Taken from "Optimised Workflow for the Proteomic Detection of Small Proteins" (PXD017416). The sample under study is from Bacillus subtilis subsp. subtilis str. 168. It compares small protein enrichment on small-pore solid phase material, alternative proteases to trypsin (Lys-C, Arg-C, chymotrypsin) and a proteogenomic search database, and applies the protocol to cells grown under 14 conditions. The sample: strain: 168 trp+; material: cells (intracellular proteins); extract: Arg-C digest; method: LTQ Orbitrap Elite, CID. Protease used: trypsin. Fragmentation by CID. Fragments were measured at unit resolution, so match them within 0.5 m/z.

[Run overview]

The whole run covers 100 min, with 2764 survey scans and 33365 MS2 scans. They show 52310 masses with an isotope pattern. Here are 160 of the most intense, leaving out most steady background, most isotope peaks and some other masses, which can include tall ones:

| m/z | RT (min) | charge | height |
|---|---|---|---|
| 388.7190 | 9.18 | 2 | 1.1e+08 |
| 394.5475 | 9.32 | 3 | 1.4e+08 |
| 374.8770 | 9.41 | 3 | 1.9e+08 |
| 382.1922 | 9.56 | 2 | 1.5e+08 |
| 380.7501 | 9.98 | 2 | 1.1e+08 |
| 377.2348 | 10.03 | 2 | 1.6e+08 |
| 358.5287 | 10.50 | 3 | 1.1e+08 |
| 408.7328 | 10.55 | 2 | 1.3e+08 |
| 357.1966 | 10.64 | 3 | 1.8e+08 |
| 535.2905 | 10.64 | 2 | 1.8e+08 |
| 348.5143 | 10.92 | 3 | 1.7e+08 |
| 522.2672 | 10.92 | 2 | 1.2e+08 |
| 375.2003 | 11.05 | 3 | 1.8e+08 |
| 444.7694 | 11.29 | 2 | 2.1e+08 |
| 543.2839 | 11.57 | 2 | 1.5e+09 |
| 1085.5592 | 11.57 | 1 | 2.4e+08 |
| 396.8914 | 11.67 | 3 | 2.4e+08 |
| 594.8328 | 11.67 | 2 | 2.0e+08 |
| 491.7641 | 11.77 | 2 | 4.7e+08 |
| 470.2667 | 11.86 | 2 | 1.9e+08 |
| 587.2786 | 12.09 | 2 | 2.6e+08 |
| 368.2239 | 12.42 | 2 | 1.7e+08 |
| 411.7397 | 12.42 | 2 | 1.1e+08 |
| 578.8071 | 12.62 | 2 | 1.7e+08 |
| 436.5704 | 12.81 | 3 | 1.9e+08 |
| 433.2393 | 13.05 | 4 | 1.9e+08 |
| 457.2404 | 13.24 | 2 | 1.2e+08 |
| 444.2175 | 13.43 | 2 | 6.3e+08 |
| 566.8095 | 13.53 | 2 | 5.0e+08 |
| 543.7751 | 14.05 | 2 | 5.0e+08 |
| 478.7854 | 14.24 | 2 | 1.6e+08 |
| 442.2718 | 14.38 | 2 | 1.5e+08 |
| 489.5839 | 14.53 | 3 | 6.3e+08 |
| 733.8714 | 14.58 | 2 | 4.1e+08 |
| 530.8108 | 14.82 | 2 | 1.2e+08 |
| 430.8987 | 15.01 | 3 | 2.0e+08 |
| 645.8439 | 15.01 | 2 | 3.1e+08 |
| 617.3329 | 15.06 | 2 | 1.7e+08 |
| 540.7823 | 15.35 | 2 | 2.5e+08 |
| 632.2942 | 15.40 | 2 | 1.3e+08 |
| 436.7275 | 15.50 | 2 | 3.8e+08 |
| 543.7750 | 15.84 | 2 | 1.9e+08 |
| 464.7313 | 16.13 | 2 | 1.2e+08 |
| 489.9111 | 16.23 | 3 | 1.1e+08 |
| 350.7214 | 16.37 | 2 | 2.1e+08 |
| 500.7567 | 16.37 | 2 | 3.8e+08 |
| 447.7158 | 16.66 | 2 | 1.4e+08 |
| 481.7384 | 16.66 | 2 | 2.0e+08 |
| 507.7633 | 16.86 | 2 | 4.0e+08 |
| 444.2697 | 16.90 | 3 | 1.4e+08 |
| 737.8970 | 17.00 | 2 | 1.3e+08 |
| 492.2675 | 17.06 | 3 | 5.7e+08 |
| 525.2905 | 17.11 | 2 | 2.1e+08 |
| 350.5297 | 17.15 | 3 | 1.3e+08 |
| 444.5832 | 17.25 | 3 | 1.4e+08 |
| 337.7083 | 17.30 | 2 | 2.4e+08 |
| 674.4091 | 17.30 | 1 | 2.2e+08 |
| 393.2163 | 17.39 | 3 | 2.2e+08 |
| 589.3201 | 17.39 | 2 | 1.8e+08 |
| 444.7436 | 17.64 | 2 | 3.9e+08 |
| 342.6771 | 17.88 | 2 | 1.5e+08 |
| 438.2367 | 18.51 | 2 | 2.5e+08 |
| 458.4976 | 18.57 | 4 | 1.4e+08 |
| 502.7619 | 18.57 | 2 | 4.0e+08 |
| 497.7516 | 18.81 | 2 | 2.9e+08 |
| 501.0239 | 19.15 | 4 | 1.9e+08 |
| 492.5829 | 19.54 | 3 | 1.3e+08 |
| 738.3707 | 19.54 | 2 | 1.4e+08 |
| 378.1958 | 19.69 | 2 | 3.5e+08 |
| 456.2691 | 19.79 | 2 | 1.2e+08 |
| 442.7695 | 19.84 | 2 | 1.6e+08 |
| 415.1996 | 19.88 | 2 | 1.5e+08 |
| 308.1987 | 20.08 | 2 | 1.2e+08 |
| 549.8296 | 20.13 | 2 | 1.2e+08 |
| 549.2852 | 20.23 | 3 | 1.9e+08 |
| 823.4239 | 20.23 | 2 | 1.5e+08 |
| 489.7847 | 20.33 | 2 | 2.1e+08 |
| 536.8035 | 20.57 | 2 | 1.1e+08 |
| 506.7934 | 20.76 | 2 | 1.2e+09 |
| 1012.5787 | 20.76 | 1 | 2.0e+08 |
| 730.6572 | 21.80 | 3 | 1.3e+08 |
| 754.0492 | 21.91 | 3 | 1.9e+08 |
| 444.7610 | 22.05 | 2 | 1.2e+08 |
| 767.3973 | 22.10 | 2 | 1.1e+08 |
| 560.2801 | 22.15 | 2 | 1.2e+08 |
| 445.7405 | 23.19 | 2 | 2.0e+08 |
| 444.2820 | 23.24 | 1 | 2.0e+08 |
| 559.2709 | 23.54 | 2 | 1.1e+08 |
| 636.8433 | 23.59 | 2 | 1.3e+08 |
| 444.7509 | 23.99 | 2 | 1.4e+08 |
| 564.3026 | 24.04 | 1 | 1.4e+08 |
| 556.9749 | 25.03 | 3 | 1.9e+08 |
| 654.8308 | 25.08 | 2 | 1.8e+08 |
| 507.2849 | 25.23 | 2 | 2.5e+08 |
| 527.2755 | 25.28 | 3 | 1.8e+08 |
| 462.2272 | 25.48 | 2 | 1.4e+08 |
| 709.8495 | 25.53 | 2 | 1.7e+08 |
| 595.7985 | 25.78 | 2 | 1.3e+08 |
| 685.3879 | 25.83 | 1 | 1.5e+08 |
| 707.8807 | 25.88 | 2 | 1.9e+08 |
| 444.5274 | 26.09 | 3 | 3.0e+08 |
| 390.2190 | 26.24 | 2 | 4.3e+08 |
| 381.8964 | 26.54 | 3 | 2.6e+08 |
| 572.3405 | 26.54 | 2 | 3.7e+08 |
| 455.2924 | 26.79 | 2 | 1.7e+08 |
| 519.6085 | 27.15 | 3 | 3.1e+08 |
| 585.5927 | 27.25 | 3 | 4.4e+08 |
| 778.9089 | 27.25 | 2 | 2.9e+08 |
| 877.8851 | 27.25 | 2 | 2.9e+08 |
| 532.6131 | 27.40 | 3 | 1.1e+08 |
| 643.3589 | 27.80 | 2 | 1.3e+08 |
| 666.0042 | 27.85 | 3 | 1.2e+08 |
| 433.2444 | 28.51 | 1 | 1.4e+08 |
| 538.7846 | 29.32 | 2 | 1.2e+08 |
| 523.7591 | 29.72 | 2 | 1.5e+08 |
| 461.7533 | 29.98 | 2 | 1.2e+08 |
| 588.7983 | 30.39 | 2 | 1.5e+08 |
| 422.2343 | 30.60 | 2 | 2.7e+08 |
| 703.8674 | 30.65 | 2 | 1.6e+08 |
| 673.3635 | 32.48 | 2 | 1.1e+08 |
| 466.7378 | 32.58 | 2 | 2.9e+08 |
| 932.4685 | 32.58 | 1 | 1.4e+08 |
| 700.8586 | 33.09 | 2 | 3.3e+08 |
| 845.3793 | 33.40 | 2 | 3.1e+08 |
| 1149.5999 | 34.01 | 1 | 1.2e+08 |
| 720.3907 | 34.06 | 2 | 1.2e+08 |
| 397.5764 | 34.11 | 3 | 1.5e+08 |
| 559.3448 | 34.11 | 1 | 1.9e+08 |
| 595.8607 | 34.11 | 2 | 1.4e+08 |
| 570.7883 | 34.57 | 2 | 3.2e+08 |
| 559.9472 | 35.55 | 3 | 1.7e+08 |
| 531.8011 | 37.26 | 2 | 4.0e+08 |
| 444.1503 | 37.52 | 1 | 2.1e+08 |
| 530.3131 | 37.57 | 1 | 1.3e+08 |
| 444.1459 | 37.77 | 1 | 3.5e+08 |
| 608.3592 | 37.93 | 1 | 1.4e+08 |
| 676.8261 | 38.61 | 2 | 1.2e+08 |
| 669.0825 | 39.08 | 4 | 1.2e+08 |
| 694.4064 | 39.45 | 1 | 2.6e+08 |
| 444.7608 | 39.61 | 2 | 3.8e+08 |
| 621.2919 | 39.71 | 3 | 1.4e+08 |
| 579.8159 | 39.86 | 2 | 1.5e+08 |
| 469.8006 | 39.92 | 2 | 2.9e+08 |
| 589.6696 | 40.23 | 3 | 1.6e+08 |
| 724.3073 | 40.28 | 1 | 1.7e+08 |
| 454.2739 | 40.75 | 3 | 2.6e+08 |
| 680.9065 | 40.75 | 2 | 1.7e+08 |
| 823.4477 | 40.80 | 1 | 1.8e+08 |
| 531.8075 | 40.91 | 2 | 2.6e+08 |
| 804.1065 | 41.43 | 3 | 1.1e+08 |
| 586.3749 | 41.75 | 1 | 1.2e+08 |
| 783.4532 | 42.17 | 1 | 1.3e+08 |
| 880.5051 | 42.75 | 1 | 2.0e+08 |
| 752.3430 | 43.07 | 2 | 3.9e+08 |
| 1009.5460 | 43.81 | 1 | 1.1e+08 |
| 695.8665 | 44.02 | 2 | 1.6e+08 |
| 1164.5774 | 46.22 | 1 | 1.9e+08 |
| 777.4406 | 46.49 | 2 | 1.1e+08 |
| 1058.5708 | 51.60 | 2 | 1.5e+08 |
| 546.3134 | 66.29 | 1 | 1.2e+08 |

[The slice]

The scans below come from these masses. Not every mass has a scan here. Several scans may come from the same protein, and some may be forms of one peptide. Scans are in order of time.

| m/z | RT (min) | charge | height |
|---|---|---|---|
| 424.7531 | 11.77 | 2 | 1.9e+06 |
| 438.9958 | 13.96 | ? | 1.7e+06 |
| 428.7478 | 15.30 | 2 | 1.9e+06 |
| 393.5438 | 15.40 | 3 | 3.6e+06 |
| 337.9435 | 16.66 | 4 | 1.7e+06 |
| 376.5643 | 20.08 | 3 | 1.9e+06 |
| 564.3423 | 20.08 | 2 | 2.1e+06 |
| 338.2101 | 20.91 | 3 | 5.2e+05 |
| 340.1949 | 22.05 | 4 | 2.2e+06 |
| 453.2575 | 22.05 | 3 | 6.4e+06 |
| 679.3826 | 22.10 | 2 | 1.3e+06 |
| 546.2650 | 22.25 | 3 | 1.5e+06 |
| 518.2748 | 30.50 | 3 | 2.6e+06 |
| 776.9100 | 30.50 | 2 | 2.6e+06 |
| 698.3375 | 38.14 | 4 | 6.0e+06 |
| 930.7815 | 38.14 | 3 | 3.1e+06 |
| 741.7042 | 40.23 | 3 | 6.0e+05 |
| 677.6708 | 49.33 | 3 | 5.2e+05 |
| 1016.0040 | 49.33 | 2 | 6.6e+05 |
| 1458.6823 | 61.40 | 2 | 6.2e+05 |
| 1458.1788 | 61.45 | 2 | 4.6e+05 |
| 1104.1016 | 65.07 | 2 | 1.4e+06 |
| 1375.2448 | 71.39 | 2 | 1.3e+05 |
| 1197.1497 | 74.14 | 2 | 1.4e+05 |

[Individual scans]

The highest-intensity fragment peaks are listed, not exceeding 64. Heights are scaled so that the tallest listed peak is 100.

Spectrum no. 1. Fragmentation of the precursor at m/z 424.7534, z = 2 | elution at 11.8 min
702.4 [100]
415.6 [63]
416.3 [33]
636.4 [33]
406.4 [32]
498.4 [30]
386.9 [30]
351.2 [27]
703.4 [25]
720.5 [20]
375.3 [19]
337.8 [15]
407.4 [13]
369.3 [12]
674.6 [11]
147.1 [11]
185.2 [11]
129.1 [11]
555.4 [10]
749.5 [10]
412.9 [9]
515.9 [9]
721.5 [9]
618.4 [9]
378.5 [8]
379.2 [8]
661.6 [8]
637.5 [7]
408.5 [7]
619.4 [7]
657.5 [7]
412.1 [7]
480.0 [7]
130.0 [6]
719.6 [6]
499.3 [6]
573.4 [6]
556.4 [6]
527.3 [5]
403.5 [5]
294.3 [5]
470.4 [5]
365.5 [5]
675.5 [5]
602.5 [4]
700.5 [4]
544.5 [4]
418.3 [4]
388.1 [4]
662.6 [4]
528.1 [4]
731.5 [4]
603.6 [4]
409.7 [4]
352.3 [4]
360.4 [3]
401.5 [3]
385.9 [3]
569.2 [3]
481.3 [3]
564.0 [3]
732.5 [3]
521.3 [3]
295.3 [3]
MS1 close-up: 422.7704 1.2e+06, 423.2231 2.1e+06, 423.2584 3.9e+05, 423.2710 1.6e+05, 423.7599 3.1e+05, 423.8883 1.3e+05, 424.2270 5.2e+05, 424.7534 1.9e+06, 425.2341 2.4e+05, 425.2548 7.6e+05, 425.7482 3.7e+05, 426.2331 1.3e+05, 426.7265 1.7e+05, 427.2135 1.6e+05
Best hit: VIREGFK (very high, 99%)
From: 3-isopropylmalate dehydrogenase (leuB, P05645)
Peak identities:
y1-H2O 129.1
y1 147.1
a2 185.2
y2 294.3
y3 351.2
b3 369.3
y6(2+) 375.3
precursor-H2O(2+) 415.6
b4-NH3 481.3
b4 498.4
b4 iso1 499.3
b5 555.4
y5-H2O 618.4
y5 636.4
y5 iso1 637.5
b6 702.4
b6 iso1 703.4
y6-H2O 731.5
y6 749.5

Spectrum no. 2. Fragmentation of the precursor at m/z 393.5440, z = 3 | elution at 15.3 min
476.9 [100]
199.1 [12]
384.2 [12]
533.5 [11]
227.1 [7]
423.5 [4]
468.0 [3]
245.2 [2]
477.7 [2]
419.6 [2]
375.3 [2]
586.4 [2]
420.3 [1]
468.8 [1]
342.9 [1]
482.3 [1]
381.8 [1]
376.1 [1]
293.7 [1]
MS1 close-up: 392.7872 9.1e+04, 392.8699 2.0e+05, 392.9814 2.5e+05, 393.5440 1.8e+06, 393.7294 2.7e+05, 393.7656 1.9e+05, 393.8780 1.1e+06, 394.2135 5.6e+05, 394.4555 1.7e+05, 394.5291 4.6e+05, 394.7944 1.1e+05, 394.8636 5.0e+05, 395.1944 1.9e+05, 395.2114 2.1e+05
Best hit: none found

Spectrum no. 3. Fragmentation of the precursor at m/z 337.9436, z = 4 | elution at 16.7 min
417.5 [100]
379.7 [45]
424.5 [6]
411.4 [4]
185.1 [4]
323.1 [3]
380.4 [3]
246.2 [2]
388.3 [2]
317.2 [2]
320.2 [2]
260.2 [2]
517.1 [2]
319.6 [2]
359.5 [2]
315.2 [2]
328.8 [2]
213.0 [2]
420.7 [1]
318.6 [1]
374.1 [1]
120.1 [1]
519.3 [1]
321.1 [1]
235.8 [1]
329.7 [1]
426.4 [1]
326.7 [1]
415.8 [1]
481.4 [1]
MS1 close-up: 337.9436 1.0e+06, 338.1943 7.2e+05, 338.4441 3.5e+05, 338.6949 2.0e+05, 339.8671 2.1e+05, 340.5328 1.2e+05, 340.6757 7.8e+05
Best hit: VIREGFKMAAAR (very high, 99%)
From: 3-isopropylmalate dehydrogenase (leuB, P05645)
Peak identities:
y2 246.2
y3 317.2
y10(3+) 379.7
y4 388.3
y11(3+) 417.5

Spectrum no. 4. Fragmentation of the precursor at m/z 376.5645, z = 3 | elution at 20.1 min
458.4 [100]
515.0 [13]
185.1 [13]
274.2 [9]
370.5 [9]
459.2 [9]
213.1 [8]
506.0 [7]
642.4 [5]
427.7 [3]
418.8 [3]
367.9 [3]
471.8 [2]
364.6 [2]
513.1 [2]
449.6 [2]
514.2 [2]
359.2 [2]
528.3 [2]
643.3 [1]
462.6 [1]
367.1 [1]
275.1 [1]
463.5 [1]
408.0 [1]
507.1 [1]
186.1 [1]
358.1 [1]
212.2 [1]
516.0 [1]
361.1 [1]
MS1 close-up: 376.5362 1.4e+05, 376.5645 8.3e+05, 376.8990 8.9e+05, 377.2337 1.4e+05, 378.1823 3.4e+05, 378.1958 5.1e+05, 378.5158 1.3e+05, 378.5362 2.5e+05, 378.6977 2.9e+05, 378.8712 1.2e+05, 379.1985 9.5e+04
Best hit: VITSIPKDVR (very high, 99%)
From: Putative phosphatase YxeH (yxeH, P54947)
Peak identities:
a2 185.1
b2 213.1
y2 274.2
y6(2+) 364.6
b8-H2O(2+) 418.8
b8(2+) 427.7
y8(2+) 458.4
y9-H2O(2+) 506.0
y9(2+) 515.0

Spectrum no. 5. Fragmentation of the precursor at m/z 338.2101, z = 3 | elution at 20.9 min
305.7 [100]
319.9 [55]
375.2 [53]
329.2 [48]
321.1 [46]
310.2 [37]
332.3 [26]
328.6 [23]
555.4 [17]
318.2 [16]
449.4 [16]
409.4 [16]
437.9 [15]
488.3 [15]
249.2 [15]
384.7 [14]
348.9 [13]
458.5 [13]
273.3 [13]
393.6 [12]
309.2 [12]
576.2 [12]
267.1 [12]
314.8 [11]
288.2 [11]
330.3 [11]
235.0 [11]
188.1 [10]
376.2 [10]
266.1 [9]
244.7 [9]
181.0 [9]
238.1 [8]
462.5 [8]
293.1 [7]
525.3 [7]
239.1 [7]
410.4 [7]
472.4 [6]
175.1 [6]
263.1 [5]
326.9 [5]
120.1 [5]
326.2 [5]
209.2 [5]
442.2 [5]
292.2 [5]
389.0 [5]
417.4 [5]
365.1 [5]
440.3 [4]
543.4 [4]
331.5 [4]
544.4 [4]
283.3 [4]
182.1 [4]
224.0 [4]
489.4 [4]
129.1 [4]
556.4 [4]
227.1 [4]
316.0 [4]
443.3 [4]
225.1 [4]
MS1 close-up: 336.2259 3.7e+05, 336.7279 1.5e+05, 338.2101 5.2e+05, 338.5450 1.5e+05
Best hit: PEKGLLSIR (very high, 99%)
From: 3-isopropylmalate dehydrogenase (leuB, P05645)
Peak identities:
y1 175.1
y3(2+) 188.1
b2 227.1
y4(2+) 244.7
y2 288.2
b6(2+) 319.9
precursor-H2O(3+) 332.3
y3 375.2
y3 iso1 376.2
y8(2+) 458.5
y4 488.3
y4 iso1 489.4
b5 525.3

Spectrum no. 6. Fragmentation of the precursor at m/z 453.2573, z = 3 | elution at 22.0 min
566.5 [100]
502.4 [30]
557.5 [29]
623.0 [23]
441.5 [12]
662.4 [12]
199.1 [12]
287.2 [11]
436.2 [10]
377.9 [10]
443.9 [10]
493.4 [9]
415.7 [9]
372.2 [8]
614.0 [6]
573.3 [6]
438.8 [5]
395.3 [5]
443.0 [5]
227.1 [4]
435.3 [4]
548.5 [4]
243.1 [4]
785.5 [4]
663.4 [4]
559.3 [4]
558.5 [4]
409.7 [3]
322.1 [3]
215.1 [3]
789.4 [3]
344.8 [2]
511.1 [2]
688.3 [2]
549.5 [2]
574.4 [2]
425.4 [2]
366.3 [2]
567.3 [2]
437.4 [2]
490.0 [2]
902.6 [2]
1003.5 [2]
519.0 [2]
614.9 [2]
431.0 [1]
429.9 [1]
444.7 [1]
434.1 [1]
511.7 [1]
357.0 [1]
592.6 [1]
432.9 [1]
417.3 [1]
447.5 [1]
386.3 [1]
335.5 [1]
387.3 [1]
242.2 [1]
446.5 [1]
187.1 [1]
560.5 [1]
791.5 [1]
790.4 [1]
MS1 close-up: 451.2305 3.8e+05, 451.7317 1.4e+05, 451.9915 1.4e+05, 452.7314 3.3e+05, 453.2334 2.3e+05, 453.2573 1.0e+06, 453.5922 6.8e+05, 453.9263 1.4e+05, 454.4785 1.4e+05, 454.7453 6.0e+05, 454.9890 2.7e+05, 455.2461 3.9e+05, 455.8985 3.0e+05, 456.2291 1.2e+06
Best hit: LLKTLTDHNFR (very high, 99%)
From: Cyclic di-AMP receptor A (darA, P37538)
Peak identities:
a2 199.1
b2 227.1
y4(2+) 287.2
y2 322.1
y5(2+) 344.8
y9-H2O(3+) or y9-NH3(3+) 372.2
y9(3+) 377.9
y10(3+) 415.7
y3 436.2
y8-H2O(2+) 493.4
y8(2+) 502.4
y9-H2O(2+) 557.5
y9(2+) 566.5
y4 573.3
y4 iso1 574.4
y10(2+) 623.0
y5 688.3
b7 785.5
y6 789.4
y6 iso1 790.4

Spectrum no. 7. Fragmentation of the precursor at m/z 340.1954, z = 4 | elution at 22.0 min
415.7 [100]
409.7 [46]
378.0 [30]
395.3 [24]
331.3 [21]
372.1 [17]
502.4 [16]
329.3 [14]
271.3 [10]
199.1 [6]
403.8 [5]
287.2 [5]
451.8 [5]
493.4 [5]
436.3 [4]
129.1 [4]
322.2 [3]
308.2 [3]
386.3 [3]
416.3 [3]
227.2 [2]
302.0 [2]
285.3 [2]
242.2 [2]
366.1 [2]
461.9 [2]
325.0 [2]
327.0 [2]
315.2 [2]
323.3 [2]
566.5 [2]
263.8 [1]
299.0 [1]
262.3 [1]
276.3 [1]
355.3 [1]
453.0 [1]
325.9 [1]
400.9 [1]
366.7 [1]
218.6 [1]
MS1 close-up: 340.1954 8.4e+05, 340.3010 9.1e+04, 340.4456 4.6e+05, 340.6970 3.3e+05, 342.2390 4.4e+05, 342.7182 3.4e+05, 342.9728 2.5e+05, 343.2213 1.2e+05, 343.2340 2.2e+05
The same neutral mass as scan 6, in a different charge state and at about the same time. Recurring here: scan 6's b2, y2, y3, y4(2+), y8(2+), y9(3+) and y10(3+).
Best hit: LLKTLTDHNFR (very high, 99%)
From: Cyclic di-AMP receptor A (darA, P37538)
Peak identities:
a2 199.1
b2 227.2
y4(2+) 287.2
y2 322.2
y8-H2O(3+) 329.3
y9-H2O(3+) 372.1
y9(3+) 378.0
y6-H2O(2+) 386.3
y6(2+) 395.3
y10-H2O(3+) 409.7
y10(3+) 415.7
y3 436.3
y7(2+) 451.8
y8-H2O(2+) 493.4
y8(2+) 502.4

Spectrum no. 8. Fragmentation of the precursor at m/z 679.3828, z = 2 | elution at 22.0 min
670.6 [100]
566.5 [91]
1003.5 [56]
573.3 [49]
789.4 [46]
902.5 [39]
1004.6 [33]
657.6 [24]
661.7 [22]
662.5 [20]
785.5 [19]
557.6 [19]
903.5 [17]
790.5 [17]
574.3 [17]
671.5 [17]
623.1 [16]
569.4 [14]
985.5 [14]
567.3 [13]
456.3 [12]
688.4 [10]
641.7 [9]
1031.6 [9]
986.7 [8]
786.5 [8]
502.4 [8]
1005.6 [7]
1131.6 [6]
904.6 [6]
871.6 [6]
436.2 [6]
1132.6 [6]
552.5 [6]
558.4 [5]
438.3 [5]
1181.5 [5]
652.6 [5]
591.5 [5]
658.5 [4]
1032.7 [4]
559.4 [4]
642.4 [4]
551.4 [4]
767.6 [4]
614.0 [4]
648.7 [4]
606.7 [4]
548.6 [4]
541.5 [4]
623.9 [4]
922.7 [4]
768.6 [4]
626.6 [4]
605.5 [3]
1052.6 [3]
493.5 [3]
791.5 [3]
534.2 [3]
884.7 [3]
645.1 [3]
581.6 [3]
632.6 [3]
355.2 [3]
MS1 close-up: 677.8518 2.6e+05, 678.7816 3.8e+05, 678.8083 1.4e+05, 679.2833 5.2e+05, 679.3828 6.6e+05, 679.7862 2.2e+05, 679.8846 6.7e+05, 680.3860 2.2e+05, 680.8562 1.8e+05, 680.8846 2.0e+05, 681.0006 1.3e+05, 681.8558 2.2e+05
Same neutral mass as scan 6, in a different charge state and at about the same time. The peaks in common include that scan's b7, y3, y4, y5, y6, y9(2+) and y10(2+).
Best hit: LLKTLTDHNFR (very high, 99%)
From: Cyclic di-AMP receptor A (darA, P37538)
Peak identities:
b3 355.2
y3 436.2
b4-H2O 438.3
b4 456.3
a5 541.5
b5-H2O 551.4
b5-NH3 552.5
y9(2+) 566.5
b5 569.4
y4 573.3
y4 iso1 574.3
y10(2+) 623.1
b6-H2O 652.6
precursor-H2O(2+) 670.6
y5 688.4
b7-H2O 767.6
b7 785.5
b7 iso1 786.5
y6 789.4
y6 iso1 790.5
y7 902.5
y7 iso1 903.5
b8 922.7
y8-H2O 985.5
y8-H2O iso1 986.7
y8 1003.5
y8 iso1 1004.6
y9 1131.6
y9 iso1 1132.6

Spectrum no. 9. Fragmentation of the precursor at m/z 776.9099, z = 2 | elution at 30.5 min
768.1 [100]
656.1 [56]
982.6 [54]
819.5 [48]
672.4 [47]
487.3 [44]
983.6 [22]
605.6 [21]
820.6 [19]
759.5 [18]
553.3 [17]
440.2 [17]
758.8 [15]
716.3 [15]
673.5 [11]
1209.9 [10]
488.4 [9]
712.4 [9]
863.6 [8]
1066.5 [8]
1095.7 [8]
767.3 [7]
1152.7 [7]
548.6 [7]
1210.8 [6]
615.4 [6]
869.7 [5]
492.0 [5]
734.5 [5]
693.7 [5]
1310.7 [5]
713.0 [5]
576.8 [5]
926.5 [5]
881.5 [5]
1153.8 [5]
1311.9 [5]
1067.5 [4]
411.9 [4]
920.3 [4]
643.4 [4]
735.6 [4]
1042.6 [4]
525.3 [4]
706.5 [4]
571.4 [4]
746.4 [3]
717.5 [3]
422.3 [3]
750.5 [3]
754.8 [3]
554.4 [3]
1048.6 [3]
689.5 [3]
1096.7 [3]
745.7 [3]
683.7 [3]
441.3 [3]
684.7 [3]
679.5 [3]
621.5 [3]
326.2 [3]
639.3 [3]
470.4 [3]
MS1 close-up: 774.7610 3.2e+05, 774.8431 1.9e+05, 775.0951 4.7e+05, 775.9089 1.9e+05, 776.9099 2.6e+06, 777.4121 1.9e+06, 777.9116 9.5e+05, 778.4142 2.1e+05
Best hit: ELTGGLYFGQPSKR (very high, 99%)
From: 3-isopropylmalate dehydrogenase (leuB, P05645)
Peak identities:
b3-H2O 326.2
b5-H2O 440.2
y4-NH3 470.4
y4 487.3
y4 iso1 488.4
y8(2+) 492.0
b6-H2O 553.3
b6-H2O iso1 554.4
b6 571.4
y11(2+) 605.6
y5 615.4
y12(2+) 656.1
y6 672.4
y6 iso1 673.5
a7 706.5
y13(2+) 712.4
b7-H2O 716.3
b7 734.5
precursor-H2O(2+) 768.1
y7 819.5
y7 iso1 820.6
b8-H2O 863.6
b8 881.5
y8 982.6
y8 iso1 983.6
b10-H2O 1048.6
b10 1066.5
b10 iso1 1067.5
y9 1095.7
y9 iso1 1096.7
y10 1152.7
y10 iso1 1153.8
y11 1209.9
y11 iso1 1210.8
y12 1310.7
y12 iso1 1311.9

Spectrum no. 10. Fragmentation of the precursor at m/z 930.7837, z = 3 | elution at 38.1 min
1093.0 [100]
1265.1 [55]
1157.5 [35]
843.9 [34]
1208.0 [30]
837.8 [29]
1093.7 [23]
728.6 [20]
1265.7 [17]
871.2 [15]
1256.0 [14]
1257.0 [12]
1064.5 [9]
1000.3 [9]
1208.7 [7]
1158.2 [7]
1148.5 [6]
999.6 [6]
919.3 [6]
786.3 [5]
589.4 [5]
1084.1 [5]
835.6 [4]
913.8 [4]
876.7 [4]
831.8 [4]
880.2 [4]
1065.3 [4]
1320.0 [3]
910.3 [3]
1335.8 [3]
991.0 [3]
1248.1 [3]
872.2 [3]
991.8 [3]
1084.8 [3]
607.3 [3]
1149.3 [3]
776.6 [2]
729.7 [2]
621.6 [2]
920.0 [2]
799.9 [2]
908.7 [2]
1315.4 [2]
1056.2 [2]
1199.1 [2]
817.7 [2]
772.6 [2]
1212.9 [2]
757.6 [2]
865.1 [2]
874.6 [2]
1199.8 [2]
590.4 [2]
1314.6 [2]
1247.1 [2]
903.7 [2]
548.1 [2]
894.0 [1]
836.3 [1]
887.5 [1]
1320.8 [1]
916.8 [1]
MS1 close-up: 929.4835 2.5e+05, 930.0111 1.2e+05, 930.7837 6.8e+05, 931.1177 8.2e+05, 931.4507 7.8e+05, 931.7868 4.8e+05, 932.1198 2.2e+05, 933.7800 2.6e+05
Best hit: YVNTEGEQEAVDTLFYKRTEIER (very high, 99%)
From: 3-isopropylmalate dehydrogenase (leuB, P05645)
Peak identities:
b5 607.3
y11(2+) 728.6
y13(2+) 835.6
y21-H2O(3+) or y21-NH3(3+) 837.8
y21(3+) 843.9
y14(2+) 871.2
y16(2+) 999.6
y17(2+) 1064.5
y18(2+) 1093.0
y19(2+) 1157.5
y20(2+) 1208.0
y21-H2O(2+) or y21-NH3(2+) 1256.0
y21(2+) 1265.1
b12 1335.8

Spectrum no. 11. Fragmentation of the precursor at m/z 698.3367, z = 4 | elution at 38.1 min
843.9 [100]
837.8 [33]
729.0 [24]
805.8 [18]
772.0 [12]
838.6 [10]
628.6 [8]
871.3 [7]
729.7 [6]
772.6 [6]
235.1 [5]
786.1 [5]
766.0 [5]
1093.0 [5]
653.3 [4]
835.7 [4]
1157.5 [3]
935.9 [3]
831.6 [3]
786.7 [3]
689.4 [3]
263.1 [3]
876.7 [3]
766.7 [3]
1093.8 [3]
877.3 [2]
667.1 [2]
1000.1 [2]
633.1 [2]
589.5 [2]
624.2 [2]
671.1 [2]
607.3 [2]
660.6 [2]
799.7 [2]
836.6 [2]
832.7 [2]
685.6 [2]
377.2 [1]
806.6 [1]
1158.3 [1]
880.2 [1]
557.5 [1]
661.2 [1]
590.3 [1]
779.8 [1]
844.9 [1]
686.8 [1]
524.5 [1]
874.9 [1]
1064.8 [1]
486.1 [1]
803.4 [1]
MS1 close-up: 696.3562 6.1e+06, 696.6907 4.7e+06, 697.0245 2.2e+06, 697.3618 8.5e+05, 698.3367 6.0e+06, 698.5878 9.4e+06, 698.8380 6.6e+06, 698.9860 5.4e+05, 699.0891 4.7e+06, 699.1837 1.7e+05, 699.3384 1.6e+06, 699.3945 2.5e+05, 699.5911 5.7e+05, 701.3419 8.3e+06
The same neutral mass as scan 10, at another charge and at about the same time. Recurring here: scan 10's y13(2+), y14(2+) and y21(3+).
Best hit: YVNTEGEQEAVDTLFYKRTEIER (very high, 98%)
From: 3-isopropylmalate dehydrogenase (leuB, P05645)
Peak identities:
a2 235.1
b2 263.1
y19(3+) 772.0
y12(2+) 786.1
y20(3+) 805.8
y13(2+) 835.7
y21-H2O(3+) or y21-NH3(3+) 837.8
y21(3+) 843.9
y14(2+) 871.3
y22(3+) 876.7
y15(2+) 935.9

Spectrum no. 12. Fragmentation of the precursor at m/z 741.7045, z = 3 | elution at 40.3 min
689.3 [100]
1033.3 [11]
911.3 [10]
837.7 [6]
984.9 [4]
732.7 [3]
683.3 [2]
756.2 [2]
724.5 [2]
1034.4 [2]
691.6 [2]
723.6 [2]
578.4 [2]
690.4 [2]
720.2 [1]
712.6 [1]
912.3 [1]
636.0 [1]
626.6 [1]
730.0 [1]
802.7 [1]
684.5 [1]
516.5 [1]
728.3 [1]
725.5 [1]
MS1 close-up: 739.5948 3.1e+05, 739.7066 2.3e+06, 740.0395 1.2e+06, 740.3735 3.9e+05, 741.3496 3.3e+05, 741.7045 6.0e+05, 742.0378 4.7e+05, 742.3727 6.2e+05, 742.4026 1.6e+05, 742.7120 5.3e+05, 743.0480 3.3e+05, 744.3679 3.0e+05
Best hit: SAPFFYEILHSEASKGNAVR (high, 90%)
From: Putative phosphatase YxeH (yxeH, P54947)
Peak identities:
y18(3+) 689.3
y14(2+) 756.2
y15(2+) 837.7
y16(2+) 911.3
y17(2+) 984.9
y18(2+) 1033.3

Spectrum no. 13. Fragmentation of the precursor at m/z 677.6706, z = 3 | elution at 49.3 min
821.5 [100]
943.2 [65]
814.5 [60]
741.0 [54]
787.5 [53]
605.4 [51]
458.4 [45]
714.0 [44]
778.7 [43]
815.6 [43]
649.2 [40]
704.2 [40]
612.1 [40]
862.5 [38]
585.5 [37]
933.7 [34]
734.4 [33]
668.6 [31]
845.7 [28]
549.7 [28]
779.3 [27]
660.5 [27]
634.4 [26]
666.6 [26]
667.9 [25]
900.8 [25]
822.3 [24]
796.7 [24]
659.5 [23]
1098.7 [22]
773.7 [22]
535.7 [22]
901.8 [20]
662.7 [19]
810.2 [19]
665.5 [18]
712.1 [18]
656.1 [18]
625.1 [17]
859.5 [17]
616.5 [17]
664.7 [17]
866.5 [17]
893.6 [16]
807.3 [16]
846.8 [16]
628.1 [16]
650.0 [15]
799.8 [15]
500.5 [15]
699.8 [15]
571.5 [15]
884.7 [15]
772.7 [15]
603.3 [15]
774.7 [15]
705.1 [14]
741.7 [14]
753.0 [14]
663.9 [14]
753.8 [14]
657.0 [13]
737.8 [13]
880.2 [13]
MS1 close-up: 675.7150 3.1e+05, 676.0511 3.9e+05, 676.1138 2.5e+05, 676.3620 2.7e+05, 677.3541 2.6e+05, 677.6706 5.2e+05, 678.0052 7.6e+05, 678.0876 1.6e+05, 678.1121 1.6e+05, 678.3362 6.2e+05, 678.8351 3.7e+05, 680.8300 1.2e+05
Best hit: LWREVAEDVAQEFPDVK (very high, 99%)
From: 3-isopropylmalate dehydrogenase (leuB, P05645)
Peak identities:
y4 458.4
b8(2+) 500.5
b10(2+) or b4 585.5
y5 605.4
b12(2+) 714.0
y6 734.4
b13(2+) 787.5
y7 862.5
y15(2+) or b7-H2O 866.5
b7 or b15-H2O(2+) 884.7
b15(2+) 893.6
y8 933.7
b16(2+) 943.2
b9 1098.7

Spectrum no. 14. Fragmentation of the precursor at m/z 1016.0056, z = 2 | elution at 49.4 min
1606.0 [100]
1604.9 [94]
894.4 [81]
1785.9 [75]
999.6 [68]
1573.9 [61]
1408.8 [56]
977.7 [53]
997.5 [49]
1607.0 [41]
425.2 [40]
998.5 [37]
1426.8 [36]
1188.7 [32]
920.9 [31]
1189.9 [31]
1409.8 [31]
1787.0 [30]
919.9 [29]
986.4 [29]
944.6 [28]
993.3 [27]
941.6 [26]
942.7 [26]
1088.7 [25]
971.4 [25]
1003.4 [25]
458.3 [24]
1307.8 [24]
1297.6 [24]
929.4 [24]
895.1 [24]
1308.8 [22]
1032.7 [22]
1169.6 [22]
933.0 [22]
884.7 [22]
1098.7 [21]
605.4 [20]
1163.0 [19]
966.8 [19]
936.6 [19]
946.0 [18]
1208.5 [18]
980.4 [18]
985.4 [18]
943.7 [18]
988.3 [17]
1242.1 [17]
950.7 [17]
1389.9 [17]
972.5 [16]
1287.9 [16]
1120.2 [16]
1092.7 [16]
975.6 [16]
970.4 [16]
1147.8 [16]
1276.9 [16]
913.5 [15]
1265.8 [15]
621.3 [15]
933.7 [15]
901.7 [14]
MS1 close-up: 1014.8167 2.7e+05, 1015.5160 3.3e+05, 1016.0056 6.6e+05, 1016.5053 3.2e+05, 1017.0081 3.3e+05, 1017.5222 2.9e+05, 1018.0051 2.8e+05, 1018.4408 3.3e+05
Same neutral mass as scan 13, at another charge and at about the same time. Recurring here: scan 13's b9, y4, y5 and y8.
Best hit: LWREVAEDVAQEFPDVK (very high, 99%)
From: 3-isopropylmalate dehydrogenase (leuB, P05645)
Peak identities:
y4 458.3
y5 605.4
b7 884.7
y8 933.7
b8 999.6
y9 1032.7
b9 1098.7
y10 1147.8
b10 1169.6
y11 1276.9
b11 1297.6
b12-H2O 1408.8
b12-H2O iso1 1409.8
b12 1426.8
b13 1573.9
b15 1785.9
b15 iso1 1787.0

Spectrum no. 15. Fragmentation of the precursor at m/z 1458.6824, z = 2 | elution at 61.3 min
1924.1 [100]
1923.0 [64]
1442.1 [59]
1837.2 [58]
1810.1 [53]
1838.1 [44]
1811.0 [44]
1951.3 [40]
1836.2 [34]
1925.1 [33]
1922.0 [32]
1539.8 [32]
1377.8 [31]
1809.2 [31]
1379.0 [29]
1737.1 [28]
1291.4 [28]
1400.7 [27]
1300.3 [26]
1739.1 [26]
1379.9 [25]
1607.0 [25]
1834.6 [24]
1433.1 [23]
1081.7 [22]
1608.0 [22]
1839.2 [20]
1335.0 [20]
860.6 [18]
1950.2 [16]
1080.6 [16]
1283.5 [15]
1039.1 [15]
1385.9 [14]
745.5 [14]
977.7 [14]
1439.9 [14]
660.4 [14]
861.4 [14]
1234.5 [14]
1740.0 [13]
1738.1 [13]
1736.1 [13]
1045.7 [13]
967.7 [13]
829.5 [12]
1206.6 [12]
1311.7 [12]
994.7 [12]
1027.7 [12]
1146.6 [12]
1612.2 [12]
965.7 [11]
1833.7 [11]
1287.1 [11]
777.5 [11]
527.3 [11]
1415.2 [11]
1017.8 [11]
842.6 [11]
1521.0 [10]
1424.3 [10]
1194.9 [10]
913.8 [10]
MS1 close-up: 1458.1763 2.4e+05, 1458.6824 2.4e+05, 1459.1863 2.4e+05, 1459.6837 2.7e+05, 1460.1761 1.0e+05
Best hit: SEEFSSTQAITEEVKAAIMSEN(deam)TISNV (very low, 25%); or SEEFSSTQAITEEVKAAIMSENTISN(deam)V (very low, 20%); or another sequence or form (low, 55%)
Too few site-determining ions to place the modification firmly.
From: 3-isopropylmalate dehydrogenase (leuB, P05645), if the peptide is right
Peak identities (first sequence):
y7 777.5
b9 967.7
y9-H2O 977.7
b10 1080.6
b13 1439.9
b14-H2O 1521.0
y15 1607.0
y15 iso1 1608.0
y16 1736.1
b17 1809.2
y17 1837.2
y17 iso1 1838.1
b18 1922.0
y18 1950.2

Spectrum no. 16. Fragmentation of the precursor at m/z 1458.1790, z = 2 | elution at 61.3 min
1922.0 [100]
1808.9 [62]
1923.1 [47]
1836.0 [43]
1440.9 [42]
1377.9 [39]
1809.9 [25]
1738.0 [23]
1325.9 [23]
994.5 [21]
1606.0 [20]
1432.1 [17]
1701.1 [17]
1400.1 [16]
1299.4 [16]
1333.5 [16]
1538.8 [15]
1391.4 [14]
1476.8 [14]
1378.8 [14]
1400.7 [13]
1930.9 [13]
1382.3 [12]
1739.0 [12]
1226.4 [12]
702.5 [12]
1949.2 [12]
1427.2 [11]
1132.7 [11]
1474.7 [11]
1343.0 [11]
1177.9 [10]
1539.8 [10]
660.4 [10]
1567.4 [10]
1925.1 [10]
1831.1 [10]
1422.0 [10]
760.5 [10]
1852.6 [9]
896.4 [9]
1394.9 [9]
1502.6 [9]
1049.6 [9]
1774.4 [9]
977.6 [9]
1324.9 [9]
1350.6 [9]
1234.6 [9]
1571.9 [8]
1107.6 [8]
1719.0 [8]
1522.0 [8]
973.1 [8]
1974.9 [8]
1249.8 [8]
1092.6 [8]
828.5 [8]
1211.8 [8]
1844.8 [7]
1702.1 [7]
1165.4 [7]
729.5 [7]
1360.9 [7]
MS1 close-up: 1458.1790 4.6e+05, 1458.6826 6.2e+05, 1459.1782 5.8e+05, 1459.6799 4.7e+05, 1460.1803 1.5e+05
Best hit: SEEFSSTQAITEEVKAAIMSENTISNV (very high, 99%)
From: 3-isopropylmalate dehydrogenase (leuB, P05645)
Peak identities:
b8 896.4
y9-NH3 977.6
y9 994.5
y10 1107.6
y12 1249.8
b24(2+) 1299.4
y13-NH3 1360.9
y13 1377.9
y13 iso1 1378.8
y14 1476.8
b14 1538.8
b14 iso1 1539.8
y15 1606.0
b16 1738.0
b16 iso1 1739.0
b17 1808.9
b17 iso1 1809.9
y17 1836.0
b18 1922.0
b18 iso1 1923.1
y18 1949.2

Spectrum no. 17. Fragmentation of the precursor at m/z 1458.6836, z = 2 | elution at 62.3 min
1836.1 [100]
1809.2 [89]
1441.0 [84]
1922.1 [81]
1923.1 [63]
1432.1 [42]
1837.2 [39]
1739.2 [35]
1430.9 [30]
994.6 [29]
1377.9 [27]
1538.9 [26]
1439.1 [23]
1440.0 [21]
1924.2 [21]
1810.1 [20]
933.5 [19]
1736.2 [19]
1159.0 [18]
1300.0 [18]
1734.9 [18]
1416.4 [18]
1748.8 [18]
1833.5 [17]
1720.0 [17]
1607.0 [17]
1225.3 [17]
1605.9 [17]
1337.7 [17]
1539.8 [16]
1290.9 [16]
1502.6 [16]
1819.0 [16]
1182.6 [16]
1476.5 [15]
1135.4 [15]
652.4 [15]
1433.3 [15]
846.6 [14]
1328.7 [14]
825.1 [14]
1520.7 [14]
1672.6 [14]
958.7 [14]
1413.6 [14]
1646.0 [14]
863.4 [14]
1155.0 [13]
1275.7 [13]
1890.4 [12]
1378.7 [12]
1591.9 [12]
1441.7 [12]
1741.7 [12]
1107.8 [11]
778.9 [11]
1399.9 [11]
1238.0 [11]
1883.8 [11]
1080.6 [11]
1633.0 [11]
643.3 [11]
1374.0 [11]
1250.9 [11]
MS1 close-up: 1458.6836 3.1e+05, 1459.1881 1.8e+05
Best hit: SEEFSSTQAITEEVKAAIMSENTISNV at M+1 (high, 85%); or another sequence or form (very low, 15%)
From: 3-isopropylmalate dehydrogenase (leuB, P05645)
Peak identities:
y9 994.6
b10 1080.6
y10 1107.8
y13 1377.9
b26(2+) 1399.9
b14-H2O 1520.7
b14 1538.9
b14 iso1 1539.8
y15 1605.9
y15 iso1 1607.0
b16-H2O 1720.0
y16 1734.9
b17 1809.2
b17 iso1 1810.1
y17-NH3 1819.0
y17 1836.1
y17 iso1 1837.2
b18 1922.1
b18 iso1 1923.1

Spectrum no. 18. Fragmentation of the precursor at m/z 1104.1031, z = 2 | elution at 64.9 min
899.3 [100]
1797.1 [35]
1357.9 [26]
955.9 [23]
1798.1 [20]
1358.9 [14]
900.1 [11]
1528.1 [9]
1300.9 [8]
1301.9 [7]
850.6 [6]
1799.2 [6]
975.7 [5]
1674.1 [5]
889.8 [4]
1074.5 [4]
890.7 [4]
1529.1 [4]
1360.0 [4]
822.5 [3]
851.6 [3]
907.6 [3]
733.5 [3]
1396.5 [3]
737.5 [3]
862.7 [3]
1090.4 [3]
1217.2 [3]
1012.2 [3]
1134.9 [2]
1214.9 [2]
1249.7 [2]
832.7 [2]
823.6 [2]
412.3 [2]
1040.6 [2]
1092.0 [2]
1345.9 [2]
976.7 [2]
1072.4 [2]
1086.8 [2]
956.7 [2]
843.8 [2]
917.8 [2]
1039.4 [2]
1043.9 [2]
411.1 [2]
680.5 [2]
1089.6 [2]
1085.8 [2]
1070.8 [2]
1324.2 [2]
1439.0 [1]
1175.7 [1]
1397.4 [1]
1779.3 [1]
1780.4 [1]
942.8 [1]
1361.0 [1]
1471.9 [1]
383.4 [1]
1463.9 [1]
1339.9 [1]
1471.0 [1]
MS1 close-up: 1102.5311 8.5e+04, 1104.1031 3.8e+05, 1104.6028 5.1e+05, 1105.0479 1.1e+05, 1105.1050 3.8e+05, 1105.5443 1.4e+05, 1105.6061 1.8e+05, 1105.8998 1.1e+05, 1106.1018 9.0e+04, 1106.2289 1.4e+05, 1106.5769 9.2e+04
Best hit: IALLPGDGIGPEVLESATDVLK (very high, 99%)
From: 3-isopropylmalate dehydrogenase (leuB, P05645)
Peak identities:
y7 733.5
b8 737.5
a9 822.5
b9-H2O 832.7
b9 850.6
b9 iso1 851.6
y8 862.7
b10-H2O 889.8
y18(2+) 899.3
b10 907.6
y19(2+) 955.9
y9 975.7
y9 iso1 976.7
y20(2+) 1012.2
y10 1074.5
b13-H2O 1214.9
y12 1300.9
y12 iso1 1301.9
b14 1345.9
y13 1357.9
y13 iso1 1358.9
y15 1528.1
y15 iso1 1529.1
y18 1797.1
y18 iso1 1798.1

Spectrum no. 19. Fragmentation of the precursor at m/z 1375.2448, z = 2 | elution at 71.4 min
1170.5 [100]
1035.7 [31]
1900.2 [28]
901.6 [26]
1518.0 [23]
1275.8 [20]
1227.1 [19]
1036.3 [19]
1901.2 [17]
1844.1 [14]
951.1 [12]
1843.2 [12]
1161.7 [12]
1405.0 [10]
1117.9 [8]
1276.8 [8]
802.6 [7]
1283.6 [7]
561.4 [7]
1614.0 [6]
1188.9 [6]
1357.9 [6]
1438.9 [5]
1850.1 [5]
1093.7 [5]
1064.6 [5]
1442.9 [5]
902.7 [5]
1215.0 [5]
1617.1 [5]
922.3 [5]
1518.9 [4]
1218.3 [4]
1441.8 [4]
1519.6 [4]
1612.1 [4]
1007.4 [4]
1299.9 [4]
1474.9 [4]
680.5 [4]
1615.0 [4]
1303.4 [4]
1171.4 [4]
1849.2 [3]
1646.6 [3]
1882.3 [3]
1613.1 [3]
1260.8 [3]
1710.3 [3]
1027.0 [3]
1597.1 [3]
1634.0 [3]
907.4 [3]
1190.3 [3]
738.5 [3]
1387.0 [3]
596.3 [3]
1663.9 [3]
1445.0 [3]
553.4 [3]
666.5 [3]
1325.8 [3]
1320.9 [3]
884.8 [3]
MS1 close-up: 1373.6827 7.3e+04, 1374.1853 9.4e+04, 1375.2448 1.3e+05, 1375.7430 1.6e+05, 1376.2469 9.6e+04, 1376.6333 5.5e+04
Relative to scan 18, the neutral mass is about 542.28 Da heavier. Moved by the same mass: that scan's y7 to 1275.8 (y12 here), y8 to 1405.0 (y13 here), y9 to 1518.0 (y14 here), y10 to 1617.1 (y15 here), y12 to 1843.2 (y17 here).
Best hit: IALLPGDGIGPEVLESATDVLKSVAER (very high, 99%)
From: 3-isopropylmalate dehydrogenase (leuB, P05645)
Peak identities:
y5 561.4
b7 680.5
y7 802.6
y8-NH3 884.8
y8 901.6
y8 iso1 902.7
y17(2+) 922.3
y19(2+) 1007.4
y20(2+) 1035.7
y10 1117.9
y23(2+) 1170.5
y11 1188.9
y24(2+) 1227.1
y12 1275.8
y12 iso1 1276.8
y25(2+) 1283.6
y13-H2O 1387.0
y13 1405.0
b15 1474.9
y14 1518.0
y14 iso1 1518.9
y15 1617.1
y17 1843.2
y17 iso1 1844.1
b19 1849.2
y18-H2O 1882.3
y18 1900.2
y18 iso1 1901.2

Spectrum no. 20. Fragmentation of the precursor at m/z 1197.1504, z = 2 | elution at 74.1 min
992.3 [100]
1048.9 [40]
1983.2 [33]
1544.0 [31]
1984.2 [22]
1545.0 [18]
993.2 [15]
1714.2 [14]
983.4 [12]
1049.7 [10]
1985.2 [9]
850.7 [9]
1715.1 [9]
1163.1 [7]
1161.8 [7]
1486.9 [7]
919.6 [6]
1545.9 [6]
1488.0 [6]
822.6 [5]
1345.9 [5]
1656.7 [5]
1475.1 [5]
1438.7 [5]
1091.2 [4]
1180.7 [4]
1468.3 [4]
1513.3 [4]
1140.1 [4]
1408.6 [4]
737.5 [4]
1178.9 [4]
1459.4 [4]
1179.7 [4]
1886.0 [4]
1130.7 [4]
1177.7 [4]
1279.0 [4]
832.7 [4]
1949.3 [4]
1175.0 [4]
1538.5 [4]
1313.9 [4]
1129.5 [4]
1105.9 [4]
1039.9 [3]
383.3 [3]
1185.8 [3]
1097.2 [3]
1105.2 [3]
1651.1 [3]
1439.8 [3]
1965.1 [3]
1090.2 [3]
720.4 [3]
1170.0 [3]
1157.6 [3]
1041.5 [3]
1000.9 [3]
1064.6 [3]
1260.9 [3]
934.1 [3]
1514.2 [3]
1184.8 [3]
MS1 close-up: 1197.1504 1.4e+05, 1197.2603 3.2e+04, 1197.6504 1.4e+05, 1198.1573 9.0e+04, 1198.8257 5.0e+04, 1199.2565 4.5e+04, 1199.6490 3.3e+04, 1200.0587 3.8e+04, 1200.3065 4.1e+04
Relative to scan 18, the neutral mass is about 186.09 Da heavier. Shared peaks include scan 18's b8, b9 and b14. Shifted by that mass: that scan's y7 to 919.6 (y9 here), y9 to 1161.8 (y11 here), y10 to 1260.9 (y12 here), y12 to 1486.9 (y14 here), y13 to 1544.0 (y15 here).
Best hit: IALLPGDGIGPEVLESATDVLKSV (very high, 99%)
From: 3-isopropylmalate dehydrogenase (leuB, P05645)
Peak identities:
a4 383.3
b8 737.5
a9 822.6
b9 850.7
y9 919.6
y20-H2O(2+) 983.4
y20(2+) 992.3
y10 or y21(2+) 1048.9
y22(2+) 1105.2
y11 1161.8
y12 1260.9
b14 1345.9
b15 1475.1
y14 1486.9
y14 iso1 1488.0
y15 1544.0
y15 iso1 1545.0
y17 1714.2
y17 iso1 1715.1
y19 1886.0
y20-H2O 1965.1
y20 1983.2
y20 iso1 1984.2

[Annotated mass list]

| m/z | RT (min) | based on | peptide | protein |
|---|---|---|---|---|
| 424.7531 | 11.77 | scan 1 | VIREGFK | leuB |
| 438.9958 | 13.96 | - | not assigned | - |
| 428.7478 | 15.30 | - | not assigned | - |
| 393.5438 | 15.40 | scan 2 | not assigned | - |
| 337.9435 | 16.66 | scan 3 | VIREGFKMAAAR | leuB |
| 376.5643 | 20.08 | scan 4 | VITSIPKDVR | yxeH |
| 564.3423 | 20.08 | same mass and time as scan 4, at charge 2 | VITSIPKDVR | yxeH |
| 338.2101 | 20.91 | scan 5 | PEKGLLSIR | leuB |
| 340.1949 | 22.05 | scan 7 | LLKTLTDHNFR | darA |
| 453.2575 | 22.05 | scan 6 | LLKTLTDHNFR | darA |
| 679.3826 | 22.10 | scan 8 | LLKTLTDHNFR | darA |
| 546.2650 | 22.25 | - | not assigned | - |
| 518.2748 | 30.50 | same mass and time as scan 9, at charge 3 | ELTGGLYFGQPSKR | leuB |
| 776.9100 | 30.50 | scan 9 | ELTGGLYFGQPSKR | leuB |
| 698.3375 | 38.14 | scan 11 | YVNTEGEQEAVDTLFYKRTEIER | leuB |
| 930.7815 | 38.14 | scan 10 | YVNTEGEQEAVDTLFYKRTEIER | leuB |
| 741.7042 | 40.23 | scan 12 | SAPFFYEILHSEASKGNAVR | yxeH |
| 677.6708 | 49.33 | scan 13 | LWREVAEDVAQEFPDVK | leuB |
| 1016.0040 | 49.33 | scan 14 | LWREVAEDVAQEFPDVK | leuB |
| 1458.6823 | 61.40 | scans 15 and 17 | SEEFSSTQAITEEVKAAIMSENTISNV at M+1 | leuB |
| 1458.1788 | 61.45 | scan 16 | SEEFSSTQAITEEVKAAIMSENTISNV | leuB |
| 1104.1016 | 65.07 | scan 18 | IALLPGDGIGPEVLESATDVLK | leuB |
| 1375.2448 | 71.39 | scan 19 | IALLPGDGIGPEVLESATDVLKSVAER | leuB |
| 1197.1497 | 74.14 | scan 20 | IALLPGDGIGPEVLESATDVLKSV | leuB |

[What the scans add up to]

- Scans 1, 3, 5, 9, 10, 11, 13, 14, 16, 17, 18, 19 and 20: 10 peptides of 3-isopropylmalate dehydrogenase (leuB, P05645). These scans cover residues 5-31, 88-96, 135-183, 201-217 and 339-365 of its 365 residues. Scan 15 may belong here too.
- Scans 4 and 12: 2 peptides of Putative phosphatase YxeH (yxeH, P54947). These scans cover residues 165-174 and 182-201 of its 270 residues.